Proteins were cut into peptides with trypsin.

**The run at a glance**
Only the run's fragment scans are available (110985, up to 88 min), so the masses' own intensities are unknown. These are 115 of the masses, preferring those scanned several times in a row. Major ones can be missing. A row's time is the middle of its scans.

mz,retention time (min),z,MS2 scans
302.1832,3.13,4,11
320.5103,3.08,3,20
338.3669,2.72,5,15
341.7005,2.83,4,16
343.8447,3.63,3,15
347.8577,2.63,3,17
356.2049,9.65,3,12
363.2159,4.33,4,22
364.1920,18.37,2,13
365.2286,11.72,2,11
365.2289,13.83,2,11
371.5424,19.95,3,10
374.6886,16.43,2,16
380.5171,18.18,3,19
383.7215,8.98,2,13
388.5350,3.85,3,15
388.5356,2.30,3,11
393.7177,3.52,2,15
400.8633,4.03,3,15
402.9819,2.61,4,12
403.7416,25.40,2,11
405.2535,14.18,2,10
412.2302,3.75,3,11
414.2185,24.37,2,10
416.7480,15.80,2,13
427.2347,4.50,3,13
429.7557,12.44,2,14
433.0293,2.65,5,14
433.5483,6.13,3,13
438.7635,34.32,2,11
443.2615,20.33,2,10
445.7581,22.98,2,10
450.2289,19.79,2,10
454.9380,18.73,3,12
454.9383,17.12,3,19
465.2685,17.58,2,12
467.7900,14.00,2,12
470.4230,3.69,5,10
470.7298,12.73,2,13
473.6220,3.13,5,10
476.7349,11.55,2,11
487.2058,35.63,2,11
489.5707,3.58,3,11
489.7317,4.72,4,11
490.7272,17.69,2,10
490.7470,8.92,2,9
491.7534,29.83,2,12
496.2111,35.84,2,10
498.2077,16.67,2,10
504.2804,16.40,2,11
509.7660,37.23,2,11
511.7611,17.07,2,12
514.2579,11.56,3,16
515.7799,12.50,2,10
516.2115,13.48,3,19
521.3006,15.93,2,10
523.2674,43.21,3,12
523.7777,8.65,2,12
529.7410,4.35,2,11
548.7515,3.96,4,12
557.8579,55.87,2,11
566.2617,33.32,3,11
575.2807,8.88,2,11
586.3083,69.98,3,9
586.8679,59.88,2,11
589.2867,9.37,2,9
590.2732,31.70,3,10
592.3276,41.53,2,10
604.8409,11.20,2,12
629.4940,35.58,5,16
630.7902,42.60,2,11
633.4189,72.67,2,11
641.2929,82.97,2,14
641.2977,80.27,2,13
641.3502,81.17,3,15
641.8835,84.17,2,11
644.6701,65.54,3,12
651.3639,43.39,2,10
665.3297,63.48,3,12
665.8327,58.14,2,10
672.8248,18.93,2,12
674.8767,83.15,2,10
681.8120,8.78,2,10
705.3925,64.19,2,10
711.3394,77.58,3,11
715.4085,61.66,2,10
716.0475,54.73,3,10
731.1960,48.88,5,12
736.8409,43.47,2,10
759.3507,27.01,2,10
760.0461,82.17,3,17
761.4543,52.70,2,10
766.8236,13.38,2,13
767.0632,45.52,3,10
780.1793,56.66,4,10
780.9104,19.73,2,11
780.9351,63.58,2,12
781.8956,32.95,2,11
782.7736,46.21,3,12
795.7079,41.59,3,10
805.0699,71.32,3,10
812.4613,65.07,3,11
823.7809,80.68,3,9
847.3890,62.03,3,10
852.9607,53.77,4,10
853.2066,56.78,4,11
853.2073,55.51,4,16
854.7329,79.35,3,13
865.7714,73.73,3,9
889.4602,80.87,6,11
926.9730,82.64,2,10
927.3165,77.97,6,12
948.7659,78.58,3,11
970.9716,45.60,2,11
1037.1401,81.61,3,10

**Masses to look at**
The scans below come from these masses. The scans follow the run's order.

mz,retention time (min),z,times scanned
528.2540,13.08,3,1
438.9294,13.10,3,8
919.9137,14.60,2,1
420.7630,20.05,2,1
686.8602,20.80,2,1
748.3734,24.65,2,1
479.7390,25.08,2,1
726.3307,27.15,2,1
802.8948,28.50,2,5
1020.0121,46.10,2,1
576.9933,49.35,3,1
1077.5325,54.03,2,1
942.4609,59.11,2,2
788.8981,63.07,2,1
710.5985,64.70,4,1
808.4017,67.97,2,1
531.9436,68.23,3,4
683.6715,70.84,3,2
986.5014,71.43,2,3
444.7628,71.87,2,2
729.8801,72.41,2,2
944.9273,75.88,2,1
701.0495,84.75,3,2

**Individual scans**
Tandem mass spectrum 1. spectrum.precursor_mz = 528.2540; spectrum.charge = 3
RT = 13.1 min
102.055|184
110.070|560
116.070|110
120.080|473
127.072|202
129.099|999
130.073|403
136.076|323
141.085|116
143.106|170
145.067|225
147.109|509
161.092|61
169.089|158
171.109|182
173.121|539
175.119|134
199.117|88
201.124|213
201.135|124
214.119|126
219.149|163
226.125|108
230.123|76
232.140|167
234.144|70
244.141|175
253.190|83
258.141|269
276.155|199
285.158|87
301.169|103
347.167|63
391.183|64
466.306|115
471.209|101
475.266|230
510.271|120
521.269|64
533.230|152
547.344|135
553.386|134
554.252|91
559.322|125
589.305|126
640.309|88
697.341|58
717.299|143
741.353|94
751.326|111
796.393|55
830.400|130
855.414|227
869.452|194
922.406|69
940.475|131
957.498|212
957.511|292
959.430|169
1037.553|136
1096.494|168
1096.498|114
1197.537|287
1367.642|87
Peptide: VNAVTHELYYDEK with an M+2 precursor, 90%
Peak assignments: immonium H 110.070; immonium Y 136.076; y9 1197.537; y2-18 258.141; y2 276.155; immonium E 102.055; y7 959.430; y8 1096.494; y5 717.299; y6 830.400; b2 214.119; y7-18^2 471.209; y12^2 741.353; y4 554.252; y11 1367.642; b3 285.158; y3 391.183

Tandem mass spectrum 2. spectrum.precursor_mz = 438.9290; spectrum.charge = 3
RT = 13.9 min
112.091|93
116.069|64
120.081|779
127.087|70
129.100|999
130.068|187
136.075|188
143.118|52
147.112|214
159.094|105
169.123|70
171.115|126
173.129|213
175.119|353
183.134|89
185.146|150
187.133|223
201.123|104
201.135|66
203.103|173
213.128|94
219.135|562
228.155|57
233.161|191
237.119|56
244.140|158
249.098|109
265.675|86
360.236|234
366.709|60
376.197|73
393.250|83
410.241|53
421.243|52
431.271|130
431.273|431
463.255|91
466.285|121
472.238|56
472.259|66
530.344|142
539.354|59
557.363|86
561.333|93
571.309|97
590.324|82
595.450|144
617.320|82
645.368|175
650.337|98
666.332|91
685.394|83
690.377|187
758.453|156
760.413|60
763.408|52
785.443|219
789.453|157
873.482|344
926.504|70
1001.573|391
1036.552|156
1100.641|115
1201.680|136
Peptide: LTVKDLDVAGKR, 99%
Peak assignments: y4 431.273; y9 1001.573; y1 175.119; y8 873.482; y3 360.236; b7 785.443; y6 645.368; y7 758.453; y5 530.344; y11 1201.680; y10 1100.641; y5^2 265.675; internal KDLD 472.238
Likely also present: FIQHVETTLAR (3+), giving y5 561.333; y6 690.377; y7 789.453; y8 926.504

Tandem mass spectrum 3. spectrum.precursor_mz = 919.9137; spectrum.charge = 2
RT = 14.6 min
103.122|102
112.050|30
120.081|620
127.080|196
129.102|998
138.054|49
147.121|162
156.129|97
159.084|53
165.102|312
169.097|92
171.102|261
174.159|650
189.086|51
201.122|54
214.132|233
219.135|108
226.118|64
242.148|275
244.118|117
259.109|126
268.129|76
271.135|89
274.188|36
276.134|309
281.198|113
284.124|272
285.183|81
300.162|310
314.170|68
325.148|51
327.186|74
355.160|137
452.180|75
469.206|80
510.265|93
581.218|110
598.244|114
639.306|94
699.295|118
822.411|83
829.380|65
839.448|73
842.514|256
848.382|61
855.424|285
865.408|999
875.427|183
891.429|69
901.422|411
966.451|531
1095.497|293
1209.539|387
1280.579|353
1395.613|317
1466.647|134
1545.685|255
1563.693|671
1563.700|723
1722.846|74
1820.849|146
Peptide: FQPADANETPEETYAR, 99%
Peak assignments: y7 865.408; y14 1563.693; immonium F 120.081; y8 966.451; y10 1209.539; y11 1280.579; y12 1395.613; b2 276.134; y9 1095.497; internal PAD 284.124; y14-18 1545.685; internal PADA 355.160; y13 1466.647; b2-17 259.109; internal PADANE 598.244; y5 639.306; y4 510.265; internal PADAN 469.206; y7-17 848.382

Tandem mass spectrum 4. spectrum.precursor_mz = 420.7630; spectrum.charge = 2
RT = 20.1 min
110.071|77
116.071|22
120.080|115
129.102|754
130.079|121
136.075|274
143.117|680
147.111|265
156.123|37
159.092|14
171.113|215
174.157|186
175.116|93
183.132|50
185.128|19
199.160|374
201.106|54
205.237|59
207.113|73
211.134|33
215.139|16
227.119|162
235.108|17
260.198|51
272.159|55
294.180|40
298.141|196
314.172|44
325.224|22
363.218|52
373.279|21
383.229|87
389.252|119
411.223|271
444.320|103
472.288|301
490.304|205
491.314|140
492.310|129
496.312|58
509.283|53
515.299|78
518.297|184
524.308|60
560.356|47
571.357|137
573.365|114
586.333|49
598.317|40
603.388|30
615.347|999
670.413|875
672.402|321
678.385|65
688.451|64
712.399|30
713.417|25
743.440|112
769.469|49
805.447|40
Peptide: AVPEALIK, 99%
Peak assignments: y6 670.413; y1-18 129.102; a2 143.117; internal PEAL 411.223; y1 147.111; b2 171.113; internal PEA 298.141; y5 573.365; y4 444.320; internal PEALI 524.308; y2 260.198; y7 769.469; internal EAL 314.172; y3 373.279

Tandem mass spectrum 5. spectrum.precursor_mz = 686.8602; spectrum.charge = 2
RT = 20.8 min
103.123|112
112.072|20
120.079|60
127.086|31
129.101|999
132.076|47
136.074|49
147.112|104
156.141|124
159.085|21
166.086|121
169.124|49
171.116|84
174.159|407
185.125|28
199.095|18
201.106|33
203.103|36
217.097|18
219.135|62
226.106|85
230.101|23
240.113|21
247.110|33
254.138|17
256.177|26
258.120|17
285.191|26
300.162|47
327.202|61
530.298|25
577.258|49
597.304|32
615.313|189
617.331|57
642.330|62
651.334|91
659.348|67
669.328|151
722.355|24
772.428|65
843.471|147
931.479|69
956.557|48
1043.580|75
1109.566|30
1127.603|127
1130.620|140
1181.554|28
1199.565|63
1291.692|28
Peptide: NQSSLAIENQLR, 90%
Peak assignments: y7 843.471; y10 1130.620; y9 1043.580; y5 659.348; y6 772.428; y5-17 642.330; y8 956.557; y4 530.298

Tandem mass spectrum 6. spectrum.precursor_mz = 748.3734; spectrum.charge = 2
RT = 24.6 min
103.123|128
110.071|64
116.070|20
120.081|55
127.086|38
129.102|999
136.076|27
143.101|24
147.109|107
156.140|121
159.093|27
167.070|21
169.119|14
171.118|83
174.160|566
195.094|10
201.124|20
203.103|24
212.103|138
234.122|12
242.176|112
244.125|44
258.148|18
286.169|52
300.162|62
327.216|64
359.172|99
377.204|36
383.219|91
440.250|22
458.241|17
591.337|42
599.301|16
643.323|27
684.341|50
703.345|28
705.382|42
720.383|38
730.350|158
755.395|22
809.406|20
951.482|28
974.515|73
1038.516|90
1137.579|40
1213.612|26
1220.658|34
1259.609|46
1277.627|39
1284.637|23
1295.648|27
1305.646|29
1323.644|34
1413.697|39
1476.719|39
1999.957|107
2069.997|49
Peptide: PNFVSNM[+15.9949]VTITEK, 90%
Peak assignments: y1-18 129.102; b2 212.103; b3 359.172; y9 1038.516; y9-64 974.515; immonium F 120.081; y5 591.337; y10 1137.579; y3 377.204; y11-64 1220.658; y8 951.482; y2-18 258.148; b4 458.241

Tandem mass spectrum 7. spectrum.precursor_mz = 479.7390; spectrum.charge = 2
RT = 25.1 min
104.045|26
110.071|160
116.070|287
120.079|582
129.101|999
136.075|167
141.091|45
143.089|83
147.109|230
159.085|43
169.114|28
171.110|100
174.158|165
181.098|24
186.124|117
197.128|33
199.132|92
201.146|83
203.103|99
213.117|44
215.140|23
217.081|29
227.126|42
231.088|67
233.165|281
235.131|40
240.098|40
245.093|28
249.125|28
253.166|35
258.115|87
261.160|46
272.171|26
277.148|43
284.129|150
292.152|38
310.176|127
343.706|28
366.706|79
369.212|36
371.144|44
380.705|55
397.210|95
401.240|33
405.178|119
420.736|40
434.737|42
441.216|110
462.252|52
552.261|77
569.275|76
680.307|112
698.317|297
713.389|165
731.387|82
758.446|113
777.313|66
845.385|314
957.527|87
Peptide: LFEQMYK, 90%
Peak assignments: y1-18 129.101; immonium F 120.079; y6 845.385; y5 698.317; a2 233.165; immonium Y 136.075; y2 310.176; internal FEQ 405.178; y5-18 680.307; y3 441.216; y4 569.275; b2 261.160

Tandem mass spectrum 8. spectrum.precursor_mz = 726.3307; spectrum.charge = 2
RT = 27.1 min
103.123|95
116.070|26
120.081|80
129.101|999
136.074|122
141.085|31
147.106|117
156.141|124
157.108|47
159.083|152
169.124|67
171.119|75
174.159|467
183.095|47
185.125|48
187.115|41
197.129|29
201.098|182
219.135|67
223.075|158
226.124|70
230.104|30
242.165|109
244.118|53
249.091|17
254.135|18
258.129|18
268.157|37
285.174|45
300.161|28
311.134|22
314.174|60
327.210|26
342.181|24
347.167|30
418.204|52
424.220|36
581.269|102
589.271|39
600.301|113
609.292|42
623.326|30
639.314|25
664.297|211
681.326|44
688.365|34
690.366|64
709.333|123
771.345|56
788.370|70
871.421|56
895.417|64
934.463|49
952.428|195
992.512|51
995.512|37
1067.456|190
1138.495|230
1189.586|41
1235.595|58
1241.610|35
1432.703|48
Peptide: EAIADGWQYAGDR, 99%
Peak assignments: y10 1138.495; y8 952.428; y9 1067.456; y6 709.333; immonium Y 136.074; y5 581.269; y7 895.417; b3 314.174; y4 418.204; y1-18 157.108; y3 347.167

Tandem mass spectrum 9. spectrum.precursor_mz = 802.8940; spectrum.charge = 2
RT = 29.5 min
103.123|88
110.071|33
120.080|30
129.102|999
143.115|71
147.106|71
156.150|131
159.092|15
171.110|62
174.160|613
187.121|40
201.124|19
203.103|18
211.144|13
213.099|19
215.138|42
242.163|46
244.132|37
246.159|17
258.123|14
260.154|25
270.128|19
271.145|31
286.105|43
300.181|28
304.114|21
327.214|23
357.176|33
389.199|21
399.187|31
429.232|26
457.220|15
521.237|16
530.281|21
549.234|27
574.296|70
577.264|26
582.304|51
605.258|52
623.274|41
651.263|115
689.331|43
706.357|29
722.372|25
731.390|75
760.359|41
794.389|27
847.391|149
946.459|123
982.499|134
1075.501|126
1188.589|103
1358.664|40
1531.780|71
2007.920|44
Peptide: ESSILEVSADGENVR, 65%; alternatively DSTILEVSADGENVR, 35%
The fragments do not clearly separate these candidates.
Peak assignments under the best match: y8 847.391; y10 1075.501; y9 946.459; y11 1188.589; y5 574.296; b3-18 286.105; y7 760.359; b4-18 399.187; b5 530.281; b3 304.114

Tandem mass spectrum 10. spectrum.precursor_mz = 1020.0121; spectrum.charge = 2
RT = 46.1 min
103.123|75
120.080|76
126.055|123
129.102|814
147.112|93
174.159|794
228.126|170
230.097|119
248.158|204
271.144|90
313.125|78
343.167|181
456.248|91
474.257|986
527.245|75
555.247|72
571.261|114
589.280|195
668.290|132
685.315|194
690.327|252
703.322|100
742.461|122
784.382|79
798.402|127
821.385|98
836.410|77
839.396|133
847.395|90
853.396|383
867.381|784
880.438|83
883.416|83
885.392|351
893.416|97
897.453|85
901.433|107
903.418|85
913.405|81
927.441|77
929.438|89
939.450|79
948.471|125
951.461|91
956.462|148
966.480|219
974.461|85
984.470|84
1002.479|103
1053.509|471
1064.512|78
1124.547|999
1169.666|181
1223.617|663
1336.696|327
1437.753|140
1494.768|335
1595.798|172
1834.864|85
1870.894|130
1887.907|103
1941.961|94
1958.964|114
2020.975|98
Peptide: INDTTGTLVASLYTDPETK, 99%
Peak assignments: y10 1124.547; y4 474.257; y1-18 129.102; y11 1223.617; y9 1053.509; y7 853.396; y14 1494.768; y12 1336.696; y6 690.327; y8 966.480; y2 248.158; y5 589.280; b7-18 685.315; b3 343.167; y15 1595.798; y13 1437.753; y15^2 798.402; y8-18 948.471; y5-18 571.261; b7 703.322; y1 147.112; y4-18 456.248; b9-18 897.453; b5-18 527.245

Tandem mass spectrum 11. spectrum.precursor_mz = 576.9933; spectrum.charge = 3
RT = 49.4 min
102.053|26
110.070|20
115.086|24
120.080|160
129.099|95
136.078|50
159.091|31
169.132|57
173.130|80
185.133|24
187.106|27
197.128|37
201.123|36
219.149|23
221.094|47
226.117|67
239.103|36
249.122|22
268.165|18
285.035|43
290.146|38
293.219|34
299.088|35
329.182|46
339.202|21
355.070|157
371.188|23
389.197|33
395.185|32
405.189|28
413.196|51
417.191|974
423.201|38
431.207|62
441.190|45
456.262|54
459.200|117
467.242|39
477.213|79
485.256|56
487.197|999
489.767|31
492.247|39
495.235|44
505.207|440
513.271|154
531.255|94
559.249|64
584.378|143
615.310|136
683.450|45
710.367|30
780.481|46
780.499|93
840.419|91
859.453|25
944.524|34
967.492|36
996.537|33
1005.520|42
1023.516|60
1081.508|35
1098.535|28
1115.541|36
Peptide: TVQYVLEDPVAGPLVK with an M+1 precursor, 70%; alternatively another sequence or form, 30%
Peak assignments: y6 584.378; y8 780.499; a2 173.130; immonium Y 136.078; b3 329.182; y7 683.450; b4 492.247; b2 201.123

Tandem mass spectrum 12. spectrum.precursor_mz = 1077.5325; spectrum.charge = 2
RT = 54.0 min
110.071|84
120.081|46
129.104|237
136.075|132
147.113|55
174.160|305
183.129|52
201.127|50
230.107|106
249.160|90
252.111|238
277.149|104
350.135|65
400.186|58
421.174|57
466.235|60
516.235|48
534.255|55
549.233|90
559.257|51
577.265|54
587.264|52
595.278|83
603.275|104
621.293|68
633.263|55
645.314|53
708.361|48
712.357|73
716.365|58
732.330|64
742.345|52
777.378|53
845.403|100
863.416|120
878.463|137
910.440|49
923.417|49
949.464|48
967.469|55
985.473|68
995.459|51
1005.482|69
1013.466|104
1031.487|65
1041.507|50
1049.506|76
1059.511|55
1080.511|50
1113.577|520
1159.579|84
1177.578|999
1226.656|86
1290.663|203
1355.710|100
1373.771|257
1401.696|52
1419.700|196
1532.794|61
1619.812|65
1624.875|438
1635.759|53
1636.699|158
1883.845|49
Peptide: LYADASIEIPSDGLLEM[+15.9949]TAK with an M+1 precursor, 90%
Peak assignments: y11 1177.578; y11-64 1113.577; y1-18 129.104; y12 1290.663; y13 1419.700; y8 878.463; immonium Y 136.075; b8 863.416; b6-18 603.275; y13-64 1355.710; b8-18 845.403; a2 249.160; y12-64 1226.656; y11-18 1159.579; y5 595.278; b6 621.293; y15 1619.812; internal YAD 350.135; y14 1532.794; y4 466.235; b7-18 716.365; internal YADA 421.174; b5 534.255; y1 147.113; y5-18 577.265; y13-18 1401.696; y10 1080.511; y2-17 201.127; y6 708.361

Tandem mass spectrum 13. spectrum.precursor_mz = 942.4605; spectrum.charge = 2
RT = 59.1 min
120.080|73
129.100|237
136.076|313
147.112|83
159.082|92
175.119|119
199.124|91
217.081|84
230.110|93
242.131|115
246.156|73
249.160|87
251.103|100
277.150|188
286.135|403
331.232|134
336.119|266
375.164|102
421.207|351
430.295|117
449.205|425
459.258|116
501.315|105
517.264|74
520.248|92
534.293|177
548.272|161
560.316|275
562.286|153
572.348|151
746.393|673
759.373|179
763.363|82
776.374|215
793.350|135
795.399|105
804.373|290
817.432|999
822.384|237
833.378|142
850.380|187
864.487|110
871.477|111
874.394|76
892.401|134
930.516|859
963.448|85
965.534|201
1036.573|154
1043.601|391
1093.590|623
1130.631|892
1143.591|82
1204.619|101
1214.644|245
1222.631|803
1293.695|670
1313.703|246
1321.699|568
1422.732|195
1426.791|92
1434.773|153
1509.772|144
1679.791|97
Peptide: ASTDSEYSLLAWTNVAR, 99%
Peak assignments: y7 817.432; y10 1130.631; y8 930.516; y6 746.393; y11 1293.695; y9 1043.601; immonium Y 136.076; y5 560.316; y12 1422.732; y13 1509.772; y1 175.119; y2 246.156

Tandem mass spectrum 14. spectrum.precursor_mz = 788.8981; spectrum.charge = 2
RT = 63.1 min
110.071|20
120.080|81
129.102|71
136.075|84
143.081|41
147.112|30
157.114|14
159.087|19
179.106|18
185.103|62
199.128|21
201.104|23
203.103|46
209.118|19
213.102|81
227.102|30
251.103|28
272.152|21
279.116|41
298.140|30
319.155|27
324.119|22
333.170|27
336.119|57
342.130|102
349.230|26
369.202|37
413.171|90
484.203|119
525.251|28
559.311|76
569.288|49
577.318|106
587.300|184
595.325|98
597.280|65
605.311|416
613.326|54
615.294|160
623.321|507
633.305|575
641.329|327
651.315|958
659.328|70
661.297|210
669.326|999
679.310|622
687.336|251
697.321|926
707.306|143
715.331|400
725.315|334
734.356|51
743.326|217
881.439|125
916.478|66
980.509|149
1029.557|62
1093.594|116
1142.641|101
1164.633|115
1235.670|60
Peptide: DPEAAIVFIN[-17.0265]DYVK, 35%; alternatively another sequence or form, 65%
Peak assignments: y8 980.509; y7 881.439; b5 484.203; y9 1093.594; y10 1164.633; b3 342.130; b4 413.171; immonium Y 136.075; immonium F 120.080; y1-18 129.102; b6 597.280; y11 1235.670; y1 147.112; b3-18 324.119

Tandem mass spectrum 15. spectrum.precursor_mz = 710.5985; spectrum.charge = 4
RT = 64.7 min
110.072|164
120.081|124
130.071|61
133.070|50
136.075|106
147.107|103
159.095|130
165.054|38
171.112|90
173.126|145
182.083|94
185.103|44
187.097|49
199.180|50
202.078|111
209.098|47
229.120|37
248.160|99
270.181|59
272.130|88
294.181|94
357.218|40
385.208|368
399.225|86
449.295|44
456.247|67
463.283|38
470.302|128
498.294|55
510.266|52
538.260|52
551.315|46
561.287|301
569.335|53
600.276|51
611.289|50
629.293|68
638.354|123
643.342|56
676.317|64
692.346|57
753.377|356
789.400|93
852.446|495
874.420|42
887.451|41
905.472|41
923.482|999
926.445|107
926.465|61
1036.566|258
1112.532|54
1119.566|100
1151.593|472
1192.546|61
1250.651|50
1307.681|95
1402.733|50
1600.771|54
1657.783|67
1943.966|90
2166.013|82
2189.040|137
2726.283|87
Peptide: LSIEAHPFWTGPLDYWHLDPSETK, 90%
Peak assignments: y5 561.287; immonium H 110.072; a2 173.126; y18 2189.040; immonium W 159.095; immonium F 120.081; immonium Y 136.075; y2 248.160; y7 789.400; y23 2726.283; y10-18^2 629.293; y14 1657.783; y6 676.317; y8 926.465; y9 1112.532; y13 1600.771
Likely also present: LGVDIAVDSTGVFK (2+), giving b2 171.112; b3 270.181; y2 294.181; b4 385.208; b5 498.294; y6 638.354; y7 753.377; y8 852.446; y9 923.482; y10 1036.566; y11 1151.593; y13 1307.681

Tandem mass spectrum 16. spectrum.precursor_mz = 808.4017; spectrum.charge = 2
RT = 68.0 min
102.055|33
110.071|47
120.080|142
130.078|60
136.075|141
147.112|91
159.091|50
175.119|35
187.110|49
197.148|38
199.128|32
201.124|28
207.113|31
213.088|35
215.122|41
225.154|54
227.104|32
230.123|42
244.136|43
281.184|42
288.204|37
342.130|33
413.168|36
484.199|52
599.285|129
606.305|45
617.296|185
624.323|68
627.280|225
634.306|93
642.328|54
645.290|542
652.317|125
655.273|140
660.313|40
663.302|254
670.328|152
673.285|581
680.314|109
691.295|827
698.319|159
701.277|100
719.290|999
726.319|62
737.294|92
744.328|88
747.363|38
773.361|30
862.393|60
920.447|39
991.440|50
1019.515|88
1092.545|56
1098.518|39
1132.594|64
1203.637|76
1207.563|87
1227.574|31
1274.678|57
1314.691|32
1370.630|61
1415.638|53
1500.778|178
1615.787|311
Peptide: DPEAAIVFINDYVK, carrying a sodium ion in place of a proton (+21.982 Da) at an undetermined site, 75%; alternatively another sequence or form, 25%
Peak assignments: y13 1500.778; immonium F 120.080; immonium Y 136.075; y1 147.112; y8 1019.515; b11 1207.563; y10 1203.637; y9 1132.594; b12 1370.630; y11 1274.678; b5 484.199; y7 920.447; b4 413.168; b2 213.088; b3 342.130; immonium E 102.055

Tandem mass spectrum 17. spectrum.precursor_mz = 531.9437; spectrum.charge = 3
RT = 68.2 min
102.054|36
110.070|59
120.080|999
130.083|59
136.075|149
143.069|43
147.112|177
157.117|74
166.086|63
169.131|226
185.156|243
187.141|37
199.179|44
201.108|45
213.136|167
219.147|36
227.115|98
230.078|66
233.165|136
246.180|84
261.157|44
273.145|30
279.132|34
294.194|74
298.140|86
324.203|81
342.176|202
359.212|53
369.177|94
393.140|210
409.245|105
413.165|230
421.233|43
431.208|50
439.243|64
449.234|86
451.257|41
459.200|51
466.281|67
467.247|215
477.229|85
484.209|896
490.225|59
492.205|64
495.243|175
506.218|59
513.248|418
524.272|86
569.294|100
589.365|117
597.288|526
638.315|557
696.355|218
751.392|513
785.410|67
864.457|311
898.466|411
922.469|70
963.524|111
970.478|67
Peptide: DPEAAIVFINDYVK, 99%
Peak assignments: immonium F 120.080; b5 484.209; y5 638.315; b6 597.288; y6 751.392; y7 898.466; b4 413.165; b7 696.355; internal NDY 393.140; y1 147.112; immonium Y 136.075; y3 409.245; a6 569.294; internal PEAA 369.177; y4 524.272; internal PEA 298.140; y2 246.180; internal ND 230.078; internal NDYV 492.205; immonium E 102.054

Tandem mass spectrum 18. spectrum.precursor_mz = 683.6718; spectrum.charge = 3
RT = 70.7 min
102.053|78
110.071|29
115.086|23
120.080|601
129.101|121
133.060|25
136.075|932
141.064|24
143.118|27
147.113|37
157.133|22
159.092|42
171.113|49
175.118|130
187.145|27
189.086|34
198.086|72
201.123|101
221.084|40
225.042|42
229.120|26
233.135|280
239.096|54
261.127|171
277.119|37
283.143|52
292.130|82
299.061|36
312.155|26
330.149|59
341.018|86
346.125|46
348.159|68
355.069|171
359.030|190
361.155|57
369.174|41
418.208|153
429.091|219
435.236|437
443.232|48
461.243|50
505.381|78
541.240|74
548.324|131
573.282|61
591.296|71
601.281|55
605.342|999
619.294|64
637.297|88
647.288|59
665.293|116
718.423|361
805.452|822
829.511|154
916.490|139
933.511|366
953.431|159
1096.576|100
Peptide: M[+15.9949]ISLSEEFYQSLGLPYR, 99%
Peak assignments: y5 605.342; immonium Y 136.075; y7 805.452; immonium F 120.080; y3 435.236; y8 933.511; y6 718.423; a2 233.135; b2 261.127; b8 953.431; y3-17 418.208; y8-17 916.490; y4 548.324; y1 175.118; internal IS 201.123; y9 1096.576; internal YQ 292.130; immonium E 102.053; b3 348.159; b3-18 330.149; b4 461.243; internal LG 171.113; b4-18 443.232; internal SEE 346.125; internal EF 277.119; internal LG-28 143.118

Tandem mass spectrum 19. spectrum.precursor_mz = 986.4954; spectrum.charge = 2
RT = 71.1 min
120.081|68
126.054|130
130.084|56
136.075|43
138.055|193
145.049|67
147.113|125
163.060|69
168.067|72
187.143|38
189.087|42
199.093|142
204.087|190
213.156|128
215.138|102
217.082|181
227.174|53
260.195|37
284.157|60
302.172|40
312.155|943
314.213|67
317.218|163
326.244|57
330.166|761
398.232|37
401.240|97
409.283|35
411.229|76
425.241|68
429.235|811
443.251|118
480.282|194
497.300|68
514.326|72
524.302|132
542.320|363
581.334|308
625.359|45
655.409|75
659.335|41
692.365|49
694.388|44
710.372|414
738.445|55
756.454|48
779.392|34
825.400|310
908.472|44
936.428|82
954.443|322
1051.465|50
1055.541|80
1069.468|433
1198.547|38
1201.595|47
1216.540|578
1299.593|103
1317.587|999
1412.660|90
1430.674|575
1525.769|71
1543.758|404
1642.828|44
Peptide: DTLVLLTFDEN[+0.9840]ETYGIK, 99%
Peak assignments: y11 1317.587; b3-18 312.155; b4 429.235; b3 330.166; y10 1216.540; y12 1430.674; y9 1069.468; y6 710.372; y13 1543.758; b5 542.320; y8 954.443; y7 825.400; y5 581.334; y4 480.282; b2 217.082; y3 317.218; b5-18 524.302; y1 147.113; internal TL 215.138; a4 401.240; y12-18 1412.660; y8-18 936.428; b4-18 411.229; b6 655.409; a5 514.326; immonium F 120.081; internal LVL 326.244; y1-17 130.084; b7-18 738.445; internal LL 227.174; y9-18 1051.465; y6-18 692.365; b7 756.454; y14 1642.828; immonium Y 136.075; a2 189.087; a3 302.172; internal TL-28 187.143; y2 260.195

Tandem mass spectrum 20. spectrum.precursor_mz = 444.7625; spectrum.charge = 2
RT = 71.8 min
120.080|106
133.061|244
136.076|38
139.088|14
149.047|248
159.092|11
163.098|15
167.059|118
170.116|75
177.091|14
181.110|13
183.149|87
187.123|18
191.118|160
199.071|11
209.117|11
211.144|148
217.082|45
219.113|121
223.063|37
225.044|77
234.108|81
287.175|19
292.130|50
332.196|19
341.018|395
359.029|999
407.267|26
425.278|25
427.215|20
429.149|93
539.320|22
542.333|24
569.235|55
Peptide: AFLPLLTN, 99%
Peak assignments: y1 133.061; a2 191.118; b2 219.113; immonium F 120.080; y2 234.108; y2-17 217.082; internal PLLT 425.278; b5 542.333; y5-18 539.320; b3 332.196

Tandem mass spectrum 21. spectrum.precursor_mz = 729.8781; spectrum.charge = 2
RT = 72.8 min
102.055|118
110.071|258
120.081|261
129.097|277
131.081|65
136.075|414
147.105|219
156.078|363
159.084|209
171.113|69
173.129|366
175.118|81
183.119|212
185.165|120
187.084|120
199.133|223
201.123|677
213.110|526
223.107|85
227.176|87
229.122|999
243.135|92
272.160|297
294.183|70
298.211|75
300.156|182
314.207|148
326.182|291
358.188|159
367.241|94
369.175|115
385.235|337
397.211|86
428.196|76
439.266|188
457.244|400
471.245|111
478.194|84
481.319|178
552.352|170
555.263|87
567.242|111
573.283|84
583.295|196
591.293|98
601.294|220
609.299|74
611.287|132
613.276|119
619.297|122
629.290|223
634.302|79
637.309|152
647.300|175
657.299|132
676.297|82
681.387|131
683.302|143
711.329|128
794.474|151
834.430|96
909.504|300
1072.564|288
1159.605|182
Peptide: LDASYDLELLLGH, 99%
Peak assignments: b2 229.122; a2 201.123; immonium Y 136.075; y1 156.078; y8 909.504; a3 272.160; y3 326.182; y9 1072.564; immonium H 110.071; y4 439.266; b3 300.156; y10 1159.605; y5 552.352; y7 794.474; y6 681.387; immonium E 102.055; b4-18 369.175; internal DLEL 471.245; internal LE 243.135; internal LL 227.176; internal LG 171.113

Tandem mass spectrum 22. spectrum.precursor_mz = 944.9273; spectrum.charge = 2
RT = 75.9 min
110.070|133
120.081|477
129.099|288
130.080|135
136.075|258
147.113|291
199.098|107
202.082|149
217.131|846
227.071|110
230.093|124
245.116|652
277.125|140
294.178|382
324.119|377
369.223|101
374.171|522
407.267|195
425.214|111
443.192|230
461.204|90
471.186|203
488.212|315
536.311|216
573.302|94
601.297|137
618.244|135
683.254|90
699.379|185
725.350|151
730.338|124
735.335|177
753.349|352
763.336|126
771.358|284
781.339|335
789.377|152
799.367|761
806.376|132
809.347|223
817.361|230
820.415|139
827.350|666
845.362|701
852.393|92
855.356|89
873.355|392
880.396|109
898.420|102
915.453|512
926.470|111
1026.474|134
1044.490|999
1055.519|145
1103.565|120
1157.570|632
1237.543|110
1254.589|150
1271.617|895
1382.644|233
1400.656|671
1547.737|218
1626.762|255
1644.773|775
Peptide: EDPFENLEDTYELFK, 99%
Peak assignments: y8 1044.490; y10 1271.617; y13 1644.773; b7 845.362; y11 1400.656; b7-18 827.350; y9 1157.570; internal PFE 374.171; y7 915.453; immonium F 120.081; y2 294.178; b3-18 324.119; internal PFEN 488.212; y1 147.113; immonium Y 136.075; y13-18 1626.762; y11-18 1382.644; y12 1547.737; y4 536.311; b4-18 471.186; y3 407.267; y5 699.379; y10-17 1254.589; internal PFENL 601.297; b5 618.244; y8-18 1026.474; internal PFENLE 730.338; y14^2 880.396; y7-17 898.420

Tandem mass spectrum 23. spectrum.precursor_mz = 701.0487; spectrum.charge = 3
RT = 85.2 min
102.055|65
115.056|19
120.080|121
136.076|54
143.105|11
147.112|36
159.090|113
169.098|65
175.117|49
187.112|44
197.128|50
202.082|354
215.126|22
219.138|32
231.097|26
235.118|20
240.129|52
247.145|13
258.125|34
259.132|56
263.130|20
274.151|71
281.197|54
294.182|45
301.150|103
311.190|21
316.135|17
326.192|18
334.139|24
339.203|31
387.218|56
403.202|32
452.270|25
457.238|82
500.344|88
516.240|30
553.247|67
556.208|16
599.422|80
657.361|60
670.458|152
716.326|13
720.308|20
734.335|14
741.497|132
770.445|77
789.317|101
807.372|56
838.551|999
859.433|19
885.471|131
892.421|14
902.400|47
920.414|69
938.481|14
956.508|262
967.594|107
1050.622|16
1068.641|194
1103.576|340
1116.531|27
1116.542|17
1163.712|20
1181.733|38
Peptide: WAEADFSLLTEPAAVILVR, 99%
Peak assignments: y8 838.551; y10 1068.641; y6 670.458; y7 741.497; immonium F 120.080; immonium W 159.090; y9 967.594; b7-18 789.317; y5 599.422; b8 920.414; immonium E 102.055; internal PA 169.098; y1 175.117; b8-18 902.400; y11 1181.733; b2 258.125; internal PAAV 339.203; b10-18 1116.531; internal TE 231.097; internal ADF 334.139; y11-18 1163.712; b6 720.308; y10-18 1050.622; a8 892.421

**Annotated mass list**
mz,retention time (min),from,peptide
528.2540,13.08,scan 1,VNAVTHELYYDEK with an M+2 precursor
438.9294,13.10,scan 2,LTVKDLDVAGKR
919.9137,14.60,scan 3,FQPADANETPEETYAR
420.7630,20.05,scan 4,AVPEALIK
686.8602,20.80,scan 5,NQSSLAIENQLR
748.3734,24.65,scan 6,PNFVSNM[+15.9949]VTITEK
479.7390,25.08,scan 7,LFEQMYK
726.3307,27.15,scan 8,EAIADGWQYAGDR
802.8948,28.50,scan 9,ESSILEVSADGENVR (uncertain)
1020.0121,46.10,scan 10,INDTTGTLVASLYTDPETK
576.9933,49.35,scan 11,TVQYVLEDPVAGPLVK with an M+1 precursor (uncertain)
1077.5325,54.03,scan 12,LYADASIEIPSDGLLEM[+15.9949]TAK with an M+1 precursor
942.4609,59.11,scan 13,ASTDSEYSLLAWTNVAR
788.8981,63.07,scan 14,DPEAAIVFIN[-17.0265]DYVK (only a guess)
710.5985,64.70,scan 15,LSIEAHPFWTGPLDYWHLDPSETK
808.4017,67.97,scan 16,"DPEAAIVFINDYVK and a sodium ion in place of a proton (+21.982 Da), position not fixed by the fragments (uncertain)"
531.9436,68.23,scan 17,DPEAAIVFINDYVK
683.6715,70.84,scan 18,M[+15.9949]ISLSEEFYQSLGLPYR
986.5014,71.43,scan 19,DTLVLLTFDEN[+0.9840]ETYGIK
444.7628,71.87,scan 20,AFLPLLTN
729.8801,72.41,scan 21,LDASYDLELLLGH
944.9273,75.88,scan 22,EDPFENLEDTYELFK
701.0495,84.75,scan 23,WAEADFSLLTEPAAVILVR